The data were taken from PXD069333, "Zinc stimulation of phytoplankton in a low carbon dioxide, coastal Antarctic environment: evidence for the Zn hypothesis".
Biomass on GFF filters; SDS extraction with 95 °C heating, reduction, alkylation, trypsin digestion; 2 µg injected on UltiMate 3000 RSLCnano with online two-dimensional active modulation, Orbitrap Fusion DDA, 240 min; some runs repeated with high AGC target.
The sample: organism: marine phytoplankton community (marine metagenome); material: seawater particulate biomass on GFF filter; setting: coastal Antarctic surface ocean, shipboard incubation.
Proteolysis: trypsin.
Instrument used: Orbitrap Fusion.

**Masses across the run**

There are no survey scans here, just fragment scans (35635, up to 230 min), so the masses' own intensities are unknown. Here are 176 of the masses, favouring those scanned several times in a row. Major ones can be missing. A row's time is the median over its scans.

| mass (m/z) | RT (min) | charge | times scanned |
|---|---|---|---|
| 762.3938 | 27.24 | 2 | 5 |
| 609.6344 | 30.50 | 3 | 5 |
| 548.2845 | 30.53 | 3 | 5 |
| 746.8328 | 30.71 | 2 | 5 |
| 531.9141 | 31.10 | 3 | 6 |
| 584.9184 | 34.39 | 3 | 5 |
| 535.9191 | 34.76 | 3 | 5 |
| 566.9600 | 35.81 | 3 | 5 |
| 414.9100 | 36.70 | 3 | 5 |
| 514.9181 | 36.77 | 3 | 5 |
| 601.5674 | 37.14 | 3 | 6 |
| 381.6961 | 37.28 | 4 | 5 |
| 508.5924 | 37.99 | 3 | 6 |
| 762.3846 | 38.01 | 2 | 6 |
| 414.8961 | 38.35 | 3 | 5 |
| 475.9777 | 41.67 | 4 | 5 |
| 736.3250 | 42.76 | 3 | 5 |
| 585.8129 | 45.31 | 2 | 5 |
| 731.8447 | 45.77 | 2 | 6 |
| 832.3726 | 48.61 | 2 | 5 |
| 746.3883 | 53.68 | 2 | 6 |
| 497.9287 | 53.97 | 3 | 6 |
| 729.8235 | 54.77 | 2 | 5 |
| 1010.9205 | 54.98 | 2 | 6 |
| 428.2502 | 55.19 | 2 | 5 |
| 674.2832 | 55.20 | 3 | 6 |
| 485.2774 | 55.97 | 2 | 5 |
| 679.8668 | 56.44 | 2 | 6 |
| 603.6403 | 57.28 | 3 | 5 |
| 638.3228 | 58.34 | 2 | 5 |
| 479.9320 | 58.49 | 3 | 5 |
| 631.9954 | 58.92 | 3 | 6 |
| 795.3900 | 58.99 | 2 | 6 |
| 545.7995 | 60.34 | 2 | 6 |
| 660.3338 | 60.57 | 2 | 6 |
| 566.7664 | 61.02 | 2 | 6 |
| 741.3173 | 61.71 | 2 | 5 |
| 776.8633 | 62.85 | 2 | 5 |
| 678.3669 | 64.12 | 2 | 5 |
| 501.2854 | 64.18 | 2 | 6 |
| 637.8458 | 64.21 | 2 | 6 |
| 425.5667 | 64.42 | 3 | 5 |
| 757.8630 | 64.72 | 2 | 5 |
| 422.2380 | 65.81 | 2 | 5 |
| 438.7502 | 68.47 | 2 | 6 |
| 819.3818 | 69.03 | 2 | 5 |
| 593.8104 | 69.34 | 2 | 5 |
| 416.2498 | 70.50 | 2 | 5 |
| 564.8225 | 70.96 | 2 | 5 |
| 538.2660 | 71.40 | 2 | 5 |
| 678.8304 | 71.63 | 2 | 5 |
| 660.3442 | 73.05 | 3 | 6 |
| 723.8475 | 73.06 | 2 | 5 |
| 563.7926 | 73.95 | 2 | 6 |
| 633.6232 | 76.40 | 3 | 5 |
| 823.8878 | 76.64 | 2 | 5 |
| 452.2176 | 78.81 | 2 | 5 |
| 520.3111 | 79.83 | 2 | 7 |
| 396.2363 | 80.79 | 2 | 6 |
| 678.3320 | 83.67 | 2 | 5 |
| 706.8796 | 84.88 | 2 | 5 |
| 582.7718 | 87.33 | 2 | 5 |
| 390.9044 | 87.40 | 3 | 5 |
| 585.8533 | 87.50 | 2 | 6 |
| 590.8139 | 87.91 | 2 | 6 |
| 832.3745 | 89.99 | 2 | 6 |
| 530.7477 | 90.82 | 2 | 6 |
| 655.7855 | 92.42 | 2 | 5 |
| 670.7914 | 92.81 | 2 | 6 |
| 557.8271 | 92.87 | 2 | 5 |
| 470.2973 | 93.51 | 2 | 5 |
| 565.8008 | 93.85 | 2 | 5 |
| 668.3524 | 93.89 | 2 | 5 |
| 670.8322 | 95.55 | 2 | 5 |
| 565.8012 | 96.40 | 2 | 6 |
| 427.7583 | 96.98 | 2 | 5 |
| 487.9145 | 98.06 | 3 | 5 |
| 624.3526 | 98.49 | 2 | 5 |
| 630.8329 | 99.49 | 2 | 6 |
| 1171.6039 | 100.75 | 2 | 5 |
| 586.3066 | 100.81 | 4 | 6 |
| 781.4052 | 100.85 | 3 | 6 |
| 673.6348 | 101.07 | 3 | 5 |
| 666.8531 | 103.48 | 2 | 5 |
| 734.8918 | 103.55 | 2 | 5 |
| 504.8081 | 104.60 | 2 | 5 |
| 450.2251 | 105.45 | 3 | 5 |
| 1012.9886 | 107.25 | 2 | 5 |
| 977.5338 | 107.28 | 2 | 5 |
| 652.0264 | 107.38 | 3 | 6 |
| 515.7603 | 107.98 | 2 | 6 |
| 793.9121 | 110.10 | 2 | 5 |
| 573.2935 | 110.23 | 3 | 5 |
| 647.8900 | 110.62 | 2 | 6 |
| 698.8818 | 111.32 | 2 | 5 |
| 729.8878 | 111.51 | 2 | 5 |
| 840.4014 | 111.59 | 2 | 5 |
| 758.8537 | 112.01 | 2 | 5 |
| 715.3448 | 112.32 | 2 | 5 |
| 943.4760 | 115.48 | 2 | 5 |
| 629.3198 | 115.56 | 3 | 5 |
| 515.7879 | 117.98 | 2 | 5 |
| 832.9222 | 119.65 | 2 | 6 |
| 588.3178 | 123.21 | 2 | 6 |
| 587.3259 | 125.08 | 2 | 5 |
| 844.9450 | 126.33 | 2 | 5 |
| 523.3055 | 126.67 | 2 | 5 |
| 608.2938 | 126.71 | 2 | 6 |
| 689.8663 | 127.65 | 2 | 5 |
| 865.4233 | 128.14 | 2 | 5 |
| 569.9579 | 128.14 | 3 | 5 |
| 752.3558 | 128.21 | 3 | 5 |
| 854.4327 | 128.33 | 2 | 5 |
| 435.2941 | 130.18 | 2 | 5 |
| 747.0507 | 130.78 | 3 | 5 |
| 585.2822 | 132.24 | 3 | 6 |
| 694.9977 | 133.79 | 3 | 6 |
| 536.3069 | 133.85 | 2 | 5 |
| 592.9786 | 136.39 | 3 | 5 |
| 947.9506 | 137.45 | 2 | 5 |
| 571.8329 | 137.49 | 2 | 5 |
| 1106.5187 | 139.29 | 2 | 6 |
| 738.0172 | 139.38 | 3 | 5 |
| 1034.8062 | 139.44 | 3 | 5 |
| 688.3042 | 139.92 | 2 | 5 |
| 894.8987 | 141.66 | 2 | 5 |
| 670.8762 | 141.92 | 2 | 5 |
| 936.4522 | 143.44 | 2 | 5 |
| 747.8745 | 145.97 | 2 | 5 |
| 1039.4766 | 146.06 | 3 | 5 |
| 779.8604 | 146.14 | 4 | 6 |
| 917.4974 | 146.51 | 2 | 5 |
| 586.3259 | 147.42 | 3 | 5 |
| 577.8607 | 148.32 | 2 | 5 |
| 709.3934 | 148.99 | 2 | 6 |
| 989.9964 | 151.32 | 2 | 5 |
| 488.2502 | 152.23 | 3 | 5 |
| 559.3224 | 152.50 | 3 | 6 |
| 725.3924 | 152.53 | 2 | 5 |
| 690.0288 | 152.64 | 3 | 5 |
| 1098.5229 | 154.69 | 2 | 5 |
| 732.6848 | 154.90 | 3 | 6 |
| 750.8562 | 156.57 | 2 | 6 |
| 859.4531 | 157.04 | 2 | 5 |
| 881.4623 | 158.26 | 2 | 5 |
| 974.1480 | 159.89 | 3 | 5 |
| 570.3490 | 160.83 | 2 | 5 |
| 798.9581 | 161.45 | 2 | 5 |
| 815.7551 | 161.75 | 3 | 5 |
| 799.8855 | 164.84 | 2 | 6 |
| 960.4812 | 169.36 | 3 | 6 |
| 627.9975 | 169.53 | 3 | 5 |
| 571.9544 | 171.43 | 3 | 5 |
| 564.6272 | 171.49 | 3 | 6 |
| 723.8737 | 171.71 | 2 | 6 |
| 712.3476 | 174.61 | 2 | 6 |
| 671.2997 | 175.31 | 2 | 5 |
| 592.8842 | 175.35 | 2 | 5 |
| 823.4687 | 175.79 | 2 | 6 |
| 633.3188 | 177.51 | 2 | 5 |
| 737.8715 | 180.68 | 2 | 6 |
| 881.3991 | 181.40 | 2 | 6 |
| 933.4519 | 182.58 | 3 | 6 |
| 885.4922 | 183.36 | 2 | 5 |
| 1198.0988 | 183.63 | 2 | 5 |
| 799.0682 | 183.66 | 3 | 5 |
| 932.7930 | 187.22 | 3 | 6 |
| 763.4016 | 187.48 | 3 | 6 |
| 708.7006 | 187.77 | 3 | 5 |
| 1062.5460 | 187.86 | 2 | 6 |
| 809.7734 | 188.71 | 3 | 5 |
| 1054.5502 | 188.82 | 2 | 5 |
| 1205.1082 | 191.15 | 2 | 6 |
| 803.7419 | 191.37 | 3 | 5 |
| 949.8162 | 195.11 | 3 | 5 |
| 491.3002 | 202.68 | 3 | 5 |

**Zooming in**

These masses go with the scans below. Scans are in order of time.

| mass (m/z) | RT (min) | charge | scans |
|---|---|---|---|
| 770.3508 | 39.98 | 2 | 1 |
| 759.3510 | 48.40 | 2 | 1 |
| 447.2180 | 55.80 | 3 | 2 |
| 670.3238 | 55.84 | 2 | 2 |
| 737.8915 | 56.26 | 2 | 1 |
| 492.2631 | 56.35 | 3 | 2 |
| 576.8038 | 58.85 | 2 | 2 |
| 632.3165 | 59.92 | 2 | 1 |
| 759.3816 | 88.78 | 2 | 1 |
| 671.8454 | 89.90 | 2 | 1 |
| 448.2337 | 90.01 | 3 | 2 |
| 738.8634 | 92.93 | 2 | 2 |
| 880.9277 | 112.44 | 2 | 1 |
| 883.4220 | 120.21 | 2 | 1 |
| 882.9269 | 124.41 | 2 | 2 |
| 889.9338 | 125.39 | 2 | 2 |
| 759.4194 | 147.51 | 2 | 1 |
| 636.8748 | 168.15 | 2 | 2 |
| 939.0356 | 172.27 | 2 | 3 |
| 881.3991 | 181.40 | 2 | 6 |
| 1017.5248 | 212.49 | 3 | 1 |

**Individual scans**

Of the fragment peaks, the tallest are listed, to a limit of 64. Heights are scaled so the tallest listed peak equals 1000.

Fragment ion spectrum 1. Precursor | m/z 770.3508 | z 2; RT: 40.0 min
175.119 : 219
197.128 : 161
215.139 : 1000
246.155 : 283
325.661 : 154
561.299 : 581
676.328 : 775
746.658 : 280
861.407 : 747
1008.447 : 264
Candidate peptides:
* ELSTTM(+15.99)NADESVAR | high, 90%
Interpreted peaks: y1 = 175.119, a2 = 215.139, y2 = 246.155, y5 = 561.299, y6 = 676.328, y8 = 861.407, y9 = 1008.447

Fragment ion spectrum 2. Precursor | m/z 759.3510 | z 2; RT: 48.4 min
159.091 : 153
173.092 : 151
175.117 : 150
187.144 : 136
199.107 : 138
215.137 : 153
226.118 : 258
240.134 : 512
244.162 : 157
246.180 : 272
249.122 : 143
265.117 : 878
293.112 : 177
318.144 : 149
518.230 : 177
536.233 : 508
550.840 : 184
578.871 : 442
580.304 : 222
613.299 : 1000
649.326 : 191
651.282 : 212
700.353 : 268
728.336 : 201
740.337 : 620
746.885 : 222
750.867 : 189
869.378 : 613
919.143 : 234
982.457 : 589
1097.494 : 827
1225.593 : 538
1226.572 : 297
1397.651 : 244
Candidate peptides:
* YEKDIEC(+57.02)GGGYVK | very high, 99%
Interpreted peaks: y2 = 246.180, a2 = 265.117, b2 = 293.112, b4-H2O = 518.230, b4 = 536.233, y6 = 580.304, y11 2+ = 613.299, b5 = 649.326, y7 = 740.337, y8 = 869.378, y9 = 982.457, y10 = 1097.494, y11 = 1225.593

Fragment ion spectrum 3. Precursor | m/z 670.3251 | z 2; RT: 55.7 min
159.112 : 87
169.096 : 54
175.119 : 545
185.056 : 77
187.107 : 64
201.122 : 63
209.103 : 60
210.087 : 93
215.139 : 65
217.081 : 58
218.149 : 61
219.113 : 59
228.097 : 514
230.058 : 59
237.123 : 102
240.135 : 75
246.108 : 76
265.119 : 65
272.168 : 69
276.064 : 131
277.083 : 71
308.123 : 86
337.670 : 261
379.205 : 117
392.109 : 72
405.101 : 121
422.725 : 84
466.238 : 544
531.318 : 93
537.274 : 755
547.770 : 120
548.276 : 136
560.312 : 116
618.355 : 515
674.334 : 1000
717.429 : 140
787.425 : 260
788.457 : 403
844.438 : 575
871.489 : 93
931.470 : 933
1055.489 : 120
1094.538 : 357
Candidate peptides:
* GSTYSGIHASGFR | very high, 99%
Interpreted peaks: y1 = 175.119, internal HA = 209.103, b3-H2O = 228.097, internal TY-CO = 237.123, b3 = 246.108, internal TY = 265.119, internal YSG = 308.123, y6 2+ = 337.670, y3 = 379.205, y8 2+ = 422.725, y4 = 466.238, y5 = 537.274, y10 2+ = 547.770, y10 2+ isotope = 548.276, y6 = 674.334, y7 = 787.425, y8 = 844.438, y9 = 931.470, y10 = 1094.538

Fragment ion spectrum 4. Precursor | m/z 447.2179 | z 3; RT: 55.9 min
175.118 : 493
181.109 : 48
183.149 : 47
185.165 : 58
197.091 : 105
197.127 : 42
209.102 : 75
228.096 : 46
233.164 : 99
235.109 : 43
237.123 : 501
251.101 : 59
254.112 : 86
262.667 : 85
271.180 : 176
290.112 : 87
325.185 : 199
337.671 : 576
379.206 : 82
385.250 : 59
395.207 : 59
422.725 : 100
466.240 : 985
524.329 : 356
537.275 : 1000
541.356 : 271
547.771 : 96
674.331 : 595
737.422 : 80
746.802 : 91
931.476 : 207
Same neutral mass as scan 3, at another charge and at about the same time. Recurring here: that scan's y3, y4, y5, y6, y6 2+, y8 2+, y9 and y10 2+.
Candidate peptides:
* GSTYSGIHASGFR | very high, 99%
Interpreted peaks: y1 = 175.118, internal HA-CO = 181.109, internal HA = 209.102, b3-H2O = 228.096, internal YS = 251.101, y6 2+ = 337.671, y3 = 379.206, y8 2+ = 422.725, y4 = 466.240, y5 = 537.275, y10 2+ = 547.771, y6 = 674.331, y9 = 931.476

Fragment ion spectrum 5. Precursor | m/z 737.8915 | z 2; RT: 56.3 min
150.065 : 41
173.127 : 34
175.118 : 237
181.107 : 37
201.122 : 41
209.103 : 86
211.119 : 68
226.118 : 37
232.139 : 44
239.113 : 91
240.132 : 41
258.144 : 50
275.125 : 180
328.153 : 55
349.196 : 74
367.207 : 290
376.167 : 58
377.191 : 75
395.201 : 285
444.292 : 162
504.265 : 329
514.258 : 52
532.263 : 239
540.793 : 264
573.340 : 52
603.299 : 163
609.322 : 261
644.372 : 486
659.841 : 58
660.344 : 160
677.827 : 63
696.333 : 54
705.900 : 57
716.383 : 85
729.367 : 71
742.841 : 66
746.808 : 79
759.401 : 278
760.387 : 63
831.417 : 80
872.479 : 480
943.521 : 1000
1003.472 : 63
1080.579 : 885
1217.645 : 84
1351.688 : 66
Candidate peptides:
* GVTHHAIDAEVLGR | very high, 99%
Interpreted peaks: internal VT-CO = 173.127, y1 = 175.118, internal HA-CO = 181.107, internal VT = 201.122, internal HA = 209.103, internal TH-CO = 211.119, y2 = 232.139, internal TH = 239.113, b3-H2O = 240.132, b3 = 258.144, internal HH = 275.125, a4 = 367.207, b4-H2O = 377.191, b4 = 395.201, y4 = 444.292, a5 = 504.265, b5-H2O = 514.258, b5 = 532.263, y10 2+ = 540.793, y5 = 573.340, b6 = 603.299, y11 2+ = 609.322, y6 = 644.372, y12 2+ = 659.841, b7 = 716.383, p-NH3 2+ = 729.367, y7 = 759.401, b8 = 831.417, y8 = 872.479, y9 = 943.521, y10 = 1080.579, y11 = 1217.645

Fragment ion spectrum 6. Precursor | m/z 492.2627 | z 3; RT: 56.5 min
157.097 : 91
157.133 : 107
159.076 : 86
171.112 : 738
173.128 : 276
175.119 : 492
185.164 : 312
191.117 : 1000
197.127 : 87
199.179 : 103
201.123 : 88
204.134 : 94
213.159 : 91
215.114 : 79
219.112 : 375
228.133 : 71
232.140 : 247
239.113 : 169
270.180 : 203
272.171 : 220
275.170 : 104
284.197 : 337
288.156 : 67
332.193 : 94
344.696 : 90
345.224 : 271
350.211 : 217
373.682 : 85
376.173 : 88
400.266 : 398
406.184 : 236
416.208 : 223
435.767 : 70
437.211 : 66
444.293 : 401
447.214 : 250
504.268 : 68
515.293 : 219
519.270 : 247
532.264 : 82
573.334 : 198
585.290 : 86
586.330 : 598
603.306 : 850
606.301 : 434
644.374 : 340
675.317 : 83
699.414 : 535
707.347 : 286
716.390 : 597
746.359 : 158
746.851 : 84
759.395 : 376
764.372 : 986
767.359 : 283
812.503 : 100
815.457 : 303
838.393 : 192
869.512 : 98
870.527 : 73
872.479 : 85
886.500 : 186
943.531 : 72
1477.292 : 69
The same neutral mass as scan 5, in a different charge state and at about the same time. Shared peaks include scan 5's y1, y2, y4, y5, y6, y7, y8 and y9.
Candidate peptides:
* GVTHHAIDAEVLGR | very high, 99%
Interpreted peaks: b2 = 157.097, y1 = 175.119, y2-NH3 = 215.114, y2 = 232.140, internal VLG = 270.180, y3 = 345.224, internal THH = 376.173, b8 2+ = 416.208, internal HAID = 437.211, y4 = 444.293, a5 = 504.268, b5 = 532.264, y5 = 573.334, b6-H2O = 585.290, b6 = 603.306, y6 = 644.374, b7 = 716.390, y7 = 759.395, y8 = 872.479, y9 = 943.531

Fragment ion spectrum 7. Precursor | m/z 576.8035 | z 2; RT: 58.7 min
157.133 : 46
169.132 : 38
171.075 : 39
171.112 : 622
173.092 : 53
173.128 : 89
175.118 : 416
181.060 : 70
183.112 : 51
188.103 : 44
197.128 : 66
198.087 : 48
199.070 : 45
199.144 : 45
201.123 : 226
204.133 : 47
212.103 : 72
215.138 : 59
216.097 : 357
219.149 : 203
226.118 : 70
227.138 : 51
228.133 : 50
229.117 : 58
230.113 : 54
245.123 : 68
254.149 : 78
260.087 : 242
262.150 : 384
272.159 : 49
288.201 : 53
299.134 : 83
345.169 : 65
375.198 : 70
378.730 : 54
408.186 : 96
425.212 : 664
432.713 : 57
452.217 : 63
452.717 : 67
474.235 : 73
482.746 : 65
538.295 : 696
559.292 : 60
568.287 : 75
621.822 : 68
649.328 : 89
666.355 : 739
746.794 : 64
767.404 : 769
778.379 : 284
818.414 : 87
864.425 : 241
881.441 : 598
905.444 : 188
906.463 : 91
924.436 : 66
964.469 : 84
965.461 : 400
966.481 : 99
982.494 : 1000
Candidate peptides:
* AVTNTYLQSR | very high, 99%
Interpreted peaks: b2 = 171.112, internal VT-CO = 173.128, y1 = 175.118, internal VT-H2O = 183.112, internal TN-CO = 188.103, internal TN-H2O = 198.087, internal VT = 201.123, internal TN = 216.097, y2-NH3 = 245.123, b3-H2O = 254.149, y2 = 262.150, b3 = 272.159, y6-H2O 2+ = 375.198, y7-NH3 2+ = 432.713, y8-H2O 2+ = 482.746, p-NH3 2+ = 568.287, y5-NH3 = 649.328, y5 = 666.355, y6 = 767.404, y7-NH3 = 864.425, y7 = 881.441, y8-NH3 = 965.461, y8 = 982.494

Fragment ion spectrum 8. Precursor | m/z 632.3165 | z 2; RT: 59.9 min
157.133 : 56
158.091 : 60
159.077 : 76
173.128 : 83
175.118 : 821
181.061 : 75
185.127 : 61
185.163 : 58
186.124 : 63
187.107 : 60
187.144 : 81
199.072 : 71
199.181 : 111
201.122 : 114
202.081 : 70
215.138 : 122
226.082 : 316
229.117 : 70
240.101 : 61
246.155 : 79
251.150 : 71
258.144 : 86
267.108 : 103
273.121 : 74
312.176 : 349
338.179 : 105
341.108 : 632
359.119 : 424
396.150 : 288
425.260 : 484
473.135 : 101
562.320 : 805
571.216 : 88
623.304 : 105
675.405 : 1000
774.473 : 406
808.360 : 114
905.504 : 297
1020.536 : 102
Candidate peptides:
* ENDMVLHLHR | moderate, 75%
Interpreted peaks: y1-NH3 = 158.091, y1 = 175.118, b2-H2O = 226.082, internal LH = 251.150, y2 = 312.176, b3-H2O = 341.108, b3 = 359.119, y3 = 425.260, b4-NH3 = 473.135, y4 = 562.320, b5-H2O = 571.216, p-H2O 2+ = 623.304, y5 = 675.405, y6 = 774.473, y7 = 905.504, y8 = 1020.536

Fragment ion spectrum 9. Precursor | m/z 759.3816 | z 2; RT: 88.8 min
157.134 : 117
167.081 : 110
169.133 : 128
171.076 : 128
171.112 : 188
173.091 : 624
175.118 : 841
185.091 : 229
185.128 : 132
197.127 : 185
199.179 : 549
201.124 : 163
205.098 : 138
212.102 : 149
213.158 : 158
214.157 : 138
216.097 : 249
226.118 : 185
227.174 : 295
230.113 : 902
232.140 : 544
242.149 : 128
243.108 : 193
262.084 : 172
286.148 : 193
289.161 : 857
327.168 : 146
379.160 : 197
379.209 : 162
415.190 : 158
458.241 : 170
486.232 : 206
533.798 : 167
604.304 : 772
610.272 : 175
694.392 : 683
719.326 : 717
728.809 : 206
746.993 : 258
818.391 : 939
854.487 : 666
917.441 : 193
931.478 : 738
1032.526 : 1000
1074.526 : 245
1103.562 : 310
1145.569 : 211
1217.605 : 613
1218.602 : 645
Candidate peptides:
* TAGANATLVDLSDNR | very high, 99%
Interpreted peaks: b2 = 173.091, y1 = 175.118, internal LS = 201.124, b3-H2O = 212.102, internal LV = 213.158, b3 = 230.113, internal GAN = 243.108, y2 = 289.161, b5 = 415.190, b6 = 486.232, y5 = 604.304, y6 = 719.326, y7 = 818.391, y8 = 931.478, y9 = 1032.526, y10 = 1103.562, y11 = 1217.605, y11 isotope = 1218.602

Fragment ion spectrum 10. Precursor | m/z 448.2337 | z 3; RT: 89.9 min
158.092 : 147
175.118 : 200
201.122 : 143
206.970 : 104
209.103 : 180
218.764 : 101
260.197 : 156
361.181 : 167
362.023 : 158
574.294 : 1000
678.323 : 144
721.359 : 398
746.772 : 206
Candidate peptides:
* AHGGLSVFGGVGER | high, 90%
Interpreted peaks: y1-NH3 = 158.092, y1 = 175.118, internal LS = 201.122, b2 = 209.103, y3 = 361.181, y6 = 574.294, y7 = 721.359

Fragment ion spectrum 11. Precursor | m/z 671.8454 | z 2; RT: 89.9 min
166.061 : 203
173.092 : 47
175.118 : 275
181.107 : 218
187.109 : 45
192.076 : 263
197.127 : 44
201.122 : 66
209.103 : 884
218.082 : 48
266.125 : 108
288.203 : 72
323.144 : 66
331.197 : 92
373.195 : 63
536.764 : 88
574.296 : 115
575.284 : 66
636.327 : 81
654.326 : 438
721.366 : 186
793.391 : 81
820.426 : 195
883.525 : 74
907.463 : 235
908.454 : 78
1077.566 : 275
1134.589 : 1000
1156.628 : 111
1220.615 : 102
Same neutral mass as scan 10, in a different charge state and at about the same time. The peaks in common include that scan's b2, y1, y6 and y7.
Candidate peptides:
* AHGGLSVFGGVGER | very high, 99%
Interpreted peaks: y1 = 175.118, a2 = 181.107, internal SV = 187.109, internal LS = 201.122, b2 = 209.103, b3 = 266.125, b4 = 323.144, y6 = 574.296, y13 2+ = 636.327, y7 = 721.366, y8 = 820.426, y9 = 907.463, y11 = 1077.566, y12 = 1134.589

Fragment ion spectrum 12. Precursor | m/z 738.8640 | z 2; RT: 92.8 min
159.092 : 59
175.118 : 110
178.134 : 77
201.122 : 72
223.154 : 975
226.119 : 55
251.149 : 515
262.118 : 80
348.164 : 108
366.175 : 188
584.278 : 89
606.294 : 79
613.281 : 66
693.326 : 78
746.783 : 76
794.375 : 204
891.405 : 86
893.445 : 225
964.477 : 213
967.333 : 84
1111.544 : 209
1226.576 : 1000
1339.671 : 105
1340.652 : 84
Candidate peptides:
* HIDFALSSPYGGGR | very high, 99%
Interpreted peaks: y1 = 175.118, internal LS = 201.122, a2 = 223.154, b2 = 251.149, b3-H2O = 348.164, b3 = 366.175, b5 = 584.278, y6 = 606.294, y7 = 693.326, y9 = 893.445, y10 = 964.477, y11 = 1111.544, y12 = 1226.576

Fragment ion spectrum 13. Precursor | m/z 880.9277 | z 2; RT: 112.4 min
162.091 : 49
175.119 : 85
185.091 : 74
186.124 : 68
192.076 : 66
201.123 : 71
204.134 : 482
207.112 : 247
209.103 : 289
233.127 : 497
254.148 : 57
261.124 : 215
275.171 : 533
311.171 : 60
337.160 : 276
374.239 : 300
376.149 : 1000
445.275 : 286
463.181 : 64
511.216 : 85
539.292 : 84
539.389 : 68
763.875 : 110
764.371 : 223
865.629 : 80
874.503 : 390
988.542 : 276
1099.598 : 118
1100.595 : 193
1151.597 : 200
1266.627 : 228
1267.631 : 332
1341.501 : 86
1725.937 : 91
Candidate peptides:
* FSPYDYNGGTTLAVAGK | very high, 99%
Interpreted peaks: internal SP = 185.091, y2-H2O = 186.124, y2 = 204.134, a2 = 207.112, internal PY-CO = 233.127, internal PY = 261.124, y3 = 275.171, y4 = 374.239, internal PYD = 376.149, y5 = 445.275, internal SPYD = 463.181, y15 2+ = 763.875, y10 = 874.503, y11 = 988.542, y12 = 1151.597, y13 = 1266.627, y13 isotope = 1267.631

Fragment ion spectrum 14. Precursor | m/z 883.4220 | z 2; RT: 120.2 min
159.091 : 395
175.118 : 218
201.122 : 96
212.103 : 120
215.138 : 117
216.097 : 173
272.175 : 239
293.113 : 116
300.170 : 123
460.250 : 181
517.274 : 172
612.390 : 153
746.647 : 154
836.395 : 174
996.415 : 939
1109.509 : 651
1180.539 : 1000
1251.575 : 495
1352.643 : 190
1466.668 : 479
Candidate peptides:
* LWNTAAIC(+57.02)STMGPSTR | very high, 99%
Interpreted peaks: imm W = 159.091, y1 = 175.118, internal NT = 216.097, a2 = 272.175, b2 = 300.170, y4 = 460.250, y5 = 517.274, y8 = 836.395, y9 = 996.415, y10 = 1109.509, y11 = 1180.539, y12 = 1251.575, y13 = 1352.643, y14 = 1466.668

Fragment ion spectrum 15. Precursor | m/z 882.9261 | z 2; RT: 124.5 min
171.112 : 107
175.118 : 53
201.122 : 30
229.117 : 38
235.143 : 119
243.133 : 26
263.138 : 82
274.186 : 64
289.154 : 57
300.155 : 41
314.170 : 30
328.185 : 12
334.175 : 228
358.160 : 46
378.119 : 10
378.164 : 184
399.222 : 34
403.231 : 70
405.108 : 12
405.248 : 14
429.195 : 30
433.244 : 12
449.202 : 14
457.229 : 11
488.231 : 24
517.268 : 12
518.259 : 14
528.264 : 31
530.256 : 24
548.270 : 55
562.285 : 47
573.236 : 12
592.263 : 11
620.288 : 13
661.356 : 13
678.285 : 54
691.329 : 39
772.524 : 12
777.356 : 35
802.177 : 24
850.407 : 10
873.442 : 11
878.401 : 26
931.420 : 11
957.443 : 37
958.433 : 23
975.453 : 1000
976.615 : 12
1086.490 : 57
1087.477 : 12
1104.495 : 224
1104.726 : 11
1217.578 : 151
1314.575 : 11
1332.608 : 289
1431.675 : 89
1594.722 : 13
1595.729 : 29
Candidate peptides:
* AVYVDLEPTVC(+57.02)DEVR | very high, 99%
Interpreted peaks: b2 = 171.112, y1 = 175.118, internal TV = 201.122, internal DL = 229.117, internal VY-CO = 235.143, internal LE = 243.133, internal VY = 263.138, y2 = 274.186, internal VDL = 328.185, b3 = 334.175, internal DLE = 358.160, internal YVD = 378.164, y3 = 403.231, internal C(+57.02)DE = 405.108, a4 = 405.248, b4 = 433.244, internal VDLE = 457.229, y8 2+ = 488.231, y4 = 518.259, b5-H2O = 530.256, b5 = 548.270, internal PTVC(+57.02)D = 573.236, b6 = 661.356, y5 = 678.285, y6 = 777.356, y7 = 878.401, y8-H2O = 957.443, y8-NH3 = 958.433, y8 = 975.453, y9-H2O = 1086.490, y9-NH3 = 1087.477, y9 = 1104.495, y10 = 1217.578, y11 = 1332.608, y12 = 1431.675

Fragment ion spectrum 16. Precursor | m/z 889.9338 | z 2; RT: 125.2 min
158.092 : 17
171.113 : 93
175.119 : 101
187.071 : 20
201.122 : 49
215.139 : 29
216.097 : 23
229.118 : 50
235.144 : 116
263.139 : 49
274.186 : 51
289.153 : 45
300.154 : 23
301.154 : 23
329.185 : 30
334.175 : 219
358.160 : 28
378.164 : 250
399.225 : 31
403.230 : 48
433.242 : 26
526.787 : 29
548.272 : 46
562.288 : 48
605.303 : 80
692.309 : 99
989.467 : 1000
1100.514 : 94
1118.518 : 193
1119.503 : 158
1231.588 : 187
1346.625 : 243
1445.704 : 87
Candidate peptides: none found

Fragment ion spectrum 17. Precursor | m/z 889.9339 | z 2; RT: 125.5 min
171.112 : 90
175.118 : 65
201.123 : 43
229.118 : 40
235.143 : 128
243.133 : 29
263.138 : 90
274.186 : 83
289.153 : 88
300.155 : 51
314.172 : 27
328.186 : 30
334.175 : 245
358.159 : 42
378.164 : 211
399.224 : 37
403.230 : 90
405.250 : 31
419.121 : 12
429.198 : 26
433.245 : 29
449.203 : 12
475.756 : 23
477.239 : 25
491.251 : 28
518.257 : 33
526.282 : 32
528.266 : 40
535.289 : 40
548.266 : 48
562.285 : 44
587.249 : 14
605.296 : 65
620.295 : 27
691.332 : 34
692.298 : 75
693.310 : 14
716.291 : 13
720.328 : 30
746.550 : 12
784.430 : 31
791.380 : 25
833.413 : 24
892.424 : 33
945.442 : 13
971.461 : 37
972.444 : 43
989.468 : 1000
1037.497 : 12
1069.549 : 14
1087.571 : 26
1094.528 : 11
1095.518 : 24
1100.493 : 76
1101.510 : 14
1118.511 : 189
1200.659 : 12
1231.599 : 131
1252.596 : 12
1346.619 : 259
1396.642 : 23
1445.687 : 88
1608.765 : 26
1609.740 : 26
Relative to scan 15, this peptide measures about 14.02 Da heavier. Shared peaks include scan 15's b2, b3, b4, b5, y1, y2, y3 and y4. Shifted by that mass: that scan's y5 to 692.298, y6 to 791.380, y7 to 892.424, y8 to 989.468, y9 to 1118.511.
Candidate peptides:
* AVYVDLEPTVC(+71.04)DEVR | high, 90%
Interpreted peaks: b2 = 171.112, y1 = 175.118, internal TV = 201.123, internal DL = 229.118, internal VY-CO = 235.143, internal LE = 243.133, internal VY = 263.138, y2 = 274.186, internal VDL = 328.186, b3 = 334.175, internal DLE = 358.159, internal YVD = 378.164, y3 = 403.230, a4 = 405.250, internal C(+71.04)DE = 419.121, b4 = 433.245, internal YVDL = 491.251, y4 = 518.257, b5 = 548.266, internal PTVC(+71.04)D = 587.249, y5 = 692.298, internal PTVC(+71.04)DE = 716.291, y6 = 791.380, y7 = 892.424, y8-H2O = 971.461, y8-NH3 = 972.444, y8 = 989.468, b10-H2O = 1069.549, b10 = 1087.571, y9-H2O = 1100.493, y9 = 1118.511, y10 = 1231.599, y11 = 1346.619, y12 = 1445.687, y13 = 1608.765

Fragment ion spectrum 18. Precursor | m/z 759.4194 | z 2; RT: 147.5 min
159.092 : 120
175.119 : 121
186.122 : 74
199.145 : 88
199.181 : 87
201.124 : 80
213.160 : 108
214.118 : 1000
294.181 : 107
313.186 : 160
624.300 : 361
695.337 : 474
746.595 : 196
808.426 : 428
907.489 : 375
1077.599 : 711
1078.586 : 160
Candidate peptides:
* VNVQGIVLAGSADFK | very high, 99%
Interpreted peaks: a2 = 186.122, internal IV = 213.160, b2 = 214.118, y2 = 294.181, b3 = 313.186, y6 = 624.300, y7 = 695.337, y8 = 808.426, y9 = 907.489, y11 = 1077.599

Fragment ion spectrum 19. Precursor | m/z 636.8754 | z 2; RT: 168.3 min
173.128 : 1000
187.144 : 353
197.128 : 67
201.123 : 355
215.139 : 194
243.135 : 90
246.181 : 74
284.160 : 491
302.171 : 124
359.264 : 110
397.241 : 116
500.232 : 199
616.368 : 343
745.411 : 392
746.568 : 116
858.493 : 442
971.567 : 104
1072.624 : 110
Candidate peptides:
* SLTLLEAADLVK | very high, 99%
Interpreted peaks: a2 = 173.128, internal LT-CO = 187.144, internal LT-H2O = 197.128, b2 = 201.123, internal LT = 215.139, internal LE = 243.135, y2 = 246.181, b3-H2O = 284.160, b3 = 302.171, y3 = 359.264, b4-H2O = 397.241, y6 = 616.368, y7 = 745.411, y8 = 858.493, y9 = 971.567, y10 = 1072.624

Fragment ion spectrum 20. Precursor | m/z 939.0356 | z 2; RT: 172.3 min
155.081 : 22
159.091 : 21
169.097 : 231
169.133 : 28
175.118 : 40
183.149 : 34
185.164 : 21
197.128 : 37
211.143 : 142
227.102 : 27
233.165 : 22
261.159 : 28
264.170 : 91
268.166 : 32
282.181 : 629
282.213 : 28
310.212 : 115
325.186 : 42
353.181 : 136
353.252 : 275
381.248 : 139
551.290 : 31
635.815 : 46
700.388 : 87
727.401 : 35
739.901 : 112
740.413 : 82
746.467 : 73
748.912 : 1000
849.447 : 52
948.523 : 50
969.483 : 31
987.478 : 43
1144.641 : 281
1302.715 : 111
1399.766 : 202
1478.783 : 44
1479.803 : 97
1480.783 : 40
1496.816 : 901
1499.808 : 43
Candidate peptides:
* APLVPPGTPVVNALFTQR | very high, 99%
Interpreted peaks: internal PG = 155.081, b2 = 169.097, internal VP-CO = 169.133, y1 = 175.118, internal PL-CO = 183.149, internal VP = 197.128, internal PL = 211.143, internal LF-CO = 233.165, internal LF = 261.159, b3-H2O = 264.170, b3 = 282.181, internal PLV = 310.212, internal PPGT = 353.181, a4 = 353.252, b4 = 381.248, y4 = 551.290, y13 2+ = 700.388, y14-H2O 2+ = 739.901, y14 2+ = 748.912, y8 = 948.523, y10 = 1144.641, y12 = 1302.715, y13 = 1399.766, y14-NH3 = 1479.803, y14 = 1496.816

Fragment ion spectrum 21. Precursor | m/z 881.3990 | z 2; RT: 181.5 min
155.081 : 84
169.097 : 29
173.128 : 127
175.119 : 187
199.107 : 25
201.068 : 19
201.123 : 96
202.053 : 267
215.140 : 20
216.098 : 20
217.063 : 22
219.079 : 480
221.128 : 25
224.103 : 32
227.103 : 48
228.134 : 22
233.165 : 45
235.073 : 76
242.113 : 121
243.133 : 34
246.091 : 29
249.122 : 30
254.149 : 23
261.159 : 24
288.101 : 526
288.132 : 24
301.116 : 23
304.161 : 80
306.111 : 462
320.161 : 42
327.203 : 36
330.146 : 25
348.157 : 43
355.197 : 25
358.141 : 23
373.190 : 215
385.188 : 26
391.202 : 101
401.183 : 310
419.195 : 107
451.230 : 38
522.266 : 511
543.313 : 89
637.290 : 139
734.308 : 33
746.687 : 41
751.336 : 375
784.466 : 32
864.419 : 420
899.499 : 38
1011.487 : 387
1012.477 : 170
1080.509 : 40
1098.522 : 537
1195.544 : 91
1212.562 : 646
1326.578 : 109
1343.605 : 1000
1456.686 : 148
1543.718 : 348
Candidate peptides:
* SMSIMNSFINDAFER | moderate, 75%
Interpreted peaks: internal SI-CO = 173.128, y1 = 175.119, b2-H2O = 201.068, internal SI = 201.123, b2 = 219.079, internal IN = 228.134, internal FI-CO = 233.165, internal MN = 246.091, internal FI = 261.159, b3-H2O = 288.101, internal NDA = 301.116, y2 = 304.161, b3 = 306.111, internal AFE-H2O = 330.146, internal AFE = 348.157, a4 = 391.202, b4-H2O = 401.183, b4 = 419.195, y3 = 451.230, y4 = 522.266, y5 = 637.290, y6-NH3 = 734.308, y6 = 751.336, y7 = 864.419, y8 = 1011.487, y9-H2O = 1080.509, y9 = 1098.522, y10-NH3 = 1195.544, y10 = 1212.562, y11-NH3 = 1326.578, y11 = 1343.605, y12 = 1456.686, y13 = 1543.718

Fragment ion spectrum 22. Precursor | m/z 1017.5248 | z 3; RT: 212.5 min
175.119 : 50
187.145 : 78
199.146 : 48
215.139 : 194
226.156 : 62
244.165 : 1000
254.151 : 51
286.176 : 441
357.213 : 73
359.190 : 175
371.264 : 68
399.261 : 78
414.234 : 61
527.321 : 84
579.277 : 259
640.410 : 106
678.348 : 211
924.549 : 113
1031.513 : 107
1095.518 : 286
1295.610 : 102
Candidate peptides:
* TLAIAGLGNIGSM(+15.99)VADAALSLGM(+15.99)NVVGYDPK | high, 90%
Interpreted peaks: a2 = 187.145, internal VV = 199.146, b2 = 215.139, y2-H2O = 226.156, y2 = 244.165, b3 = 286.176, y3 = 359.190, a4 = 371.264, b4 = 399.261, b6 = 527.321, y5 = 579.277, b7 = 640.410, y6 = 678.348, b10 = 924.549, y10-CH4SO = 1031.513, y10 = 1095.518, y12 = 1295.610

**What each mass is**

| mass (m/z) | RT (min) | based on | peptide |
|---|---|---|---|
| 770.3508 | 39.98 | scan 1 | ELSTTM(+15.99)NADESVAR |
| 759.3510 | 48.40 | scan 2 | YEKDIEC(+57.02)GGGYVK |
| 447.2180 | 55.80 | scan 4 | GSTYSGIHASGFR |
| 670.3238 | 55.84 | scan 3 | GSTYSGIHASGFR |
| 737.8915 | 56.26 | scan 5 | GVTHHAIDAEVLGR |
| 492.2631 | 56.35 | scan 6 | GVTHHAIDAEVLGR |
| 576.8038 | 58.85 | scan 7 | AVTNTYLQSR |
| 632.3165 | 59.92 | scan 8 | ENDMVLHLHR (uncertain) |
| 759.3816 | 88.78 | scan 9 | TAGANATLVDLSDNR |
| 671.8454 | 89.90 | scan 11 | AHGGLSVFGGVGER |
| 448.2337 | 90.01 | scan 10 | AHGGLSVFGGVGER |
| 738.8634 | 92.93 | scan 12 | HIDFALSSPYGGGR |
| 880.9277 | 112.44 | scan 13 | FSPYDYNGGTTLAVAGK |
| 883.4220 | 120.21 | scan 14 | LWNTAAIC(+57.02)STMGPSTR |
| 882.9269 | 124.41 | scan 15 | AVYVDLEPTVC(+57.02)DEVR |
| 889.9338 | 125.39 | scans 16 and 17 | AVYVDLEPTVC(+71.04)DEVR |
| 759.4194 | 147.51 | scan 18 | VNVQGIVLAGSADFK |
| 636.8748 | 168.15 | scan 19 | SLTLLEAADLVK |
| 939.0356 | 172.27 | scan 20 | APLVPPGTPVVNALFTQR |
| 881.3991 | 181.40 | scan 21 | SMSIMNSFINDAFER (uncertain) |
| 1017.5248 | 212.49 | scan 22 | TLAIAGLGNIGSM(+15.99)VADAALSLGM(+15.99)NVVGYDPK |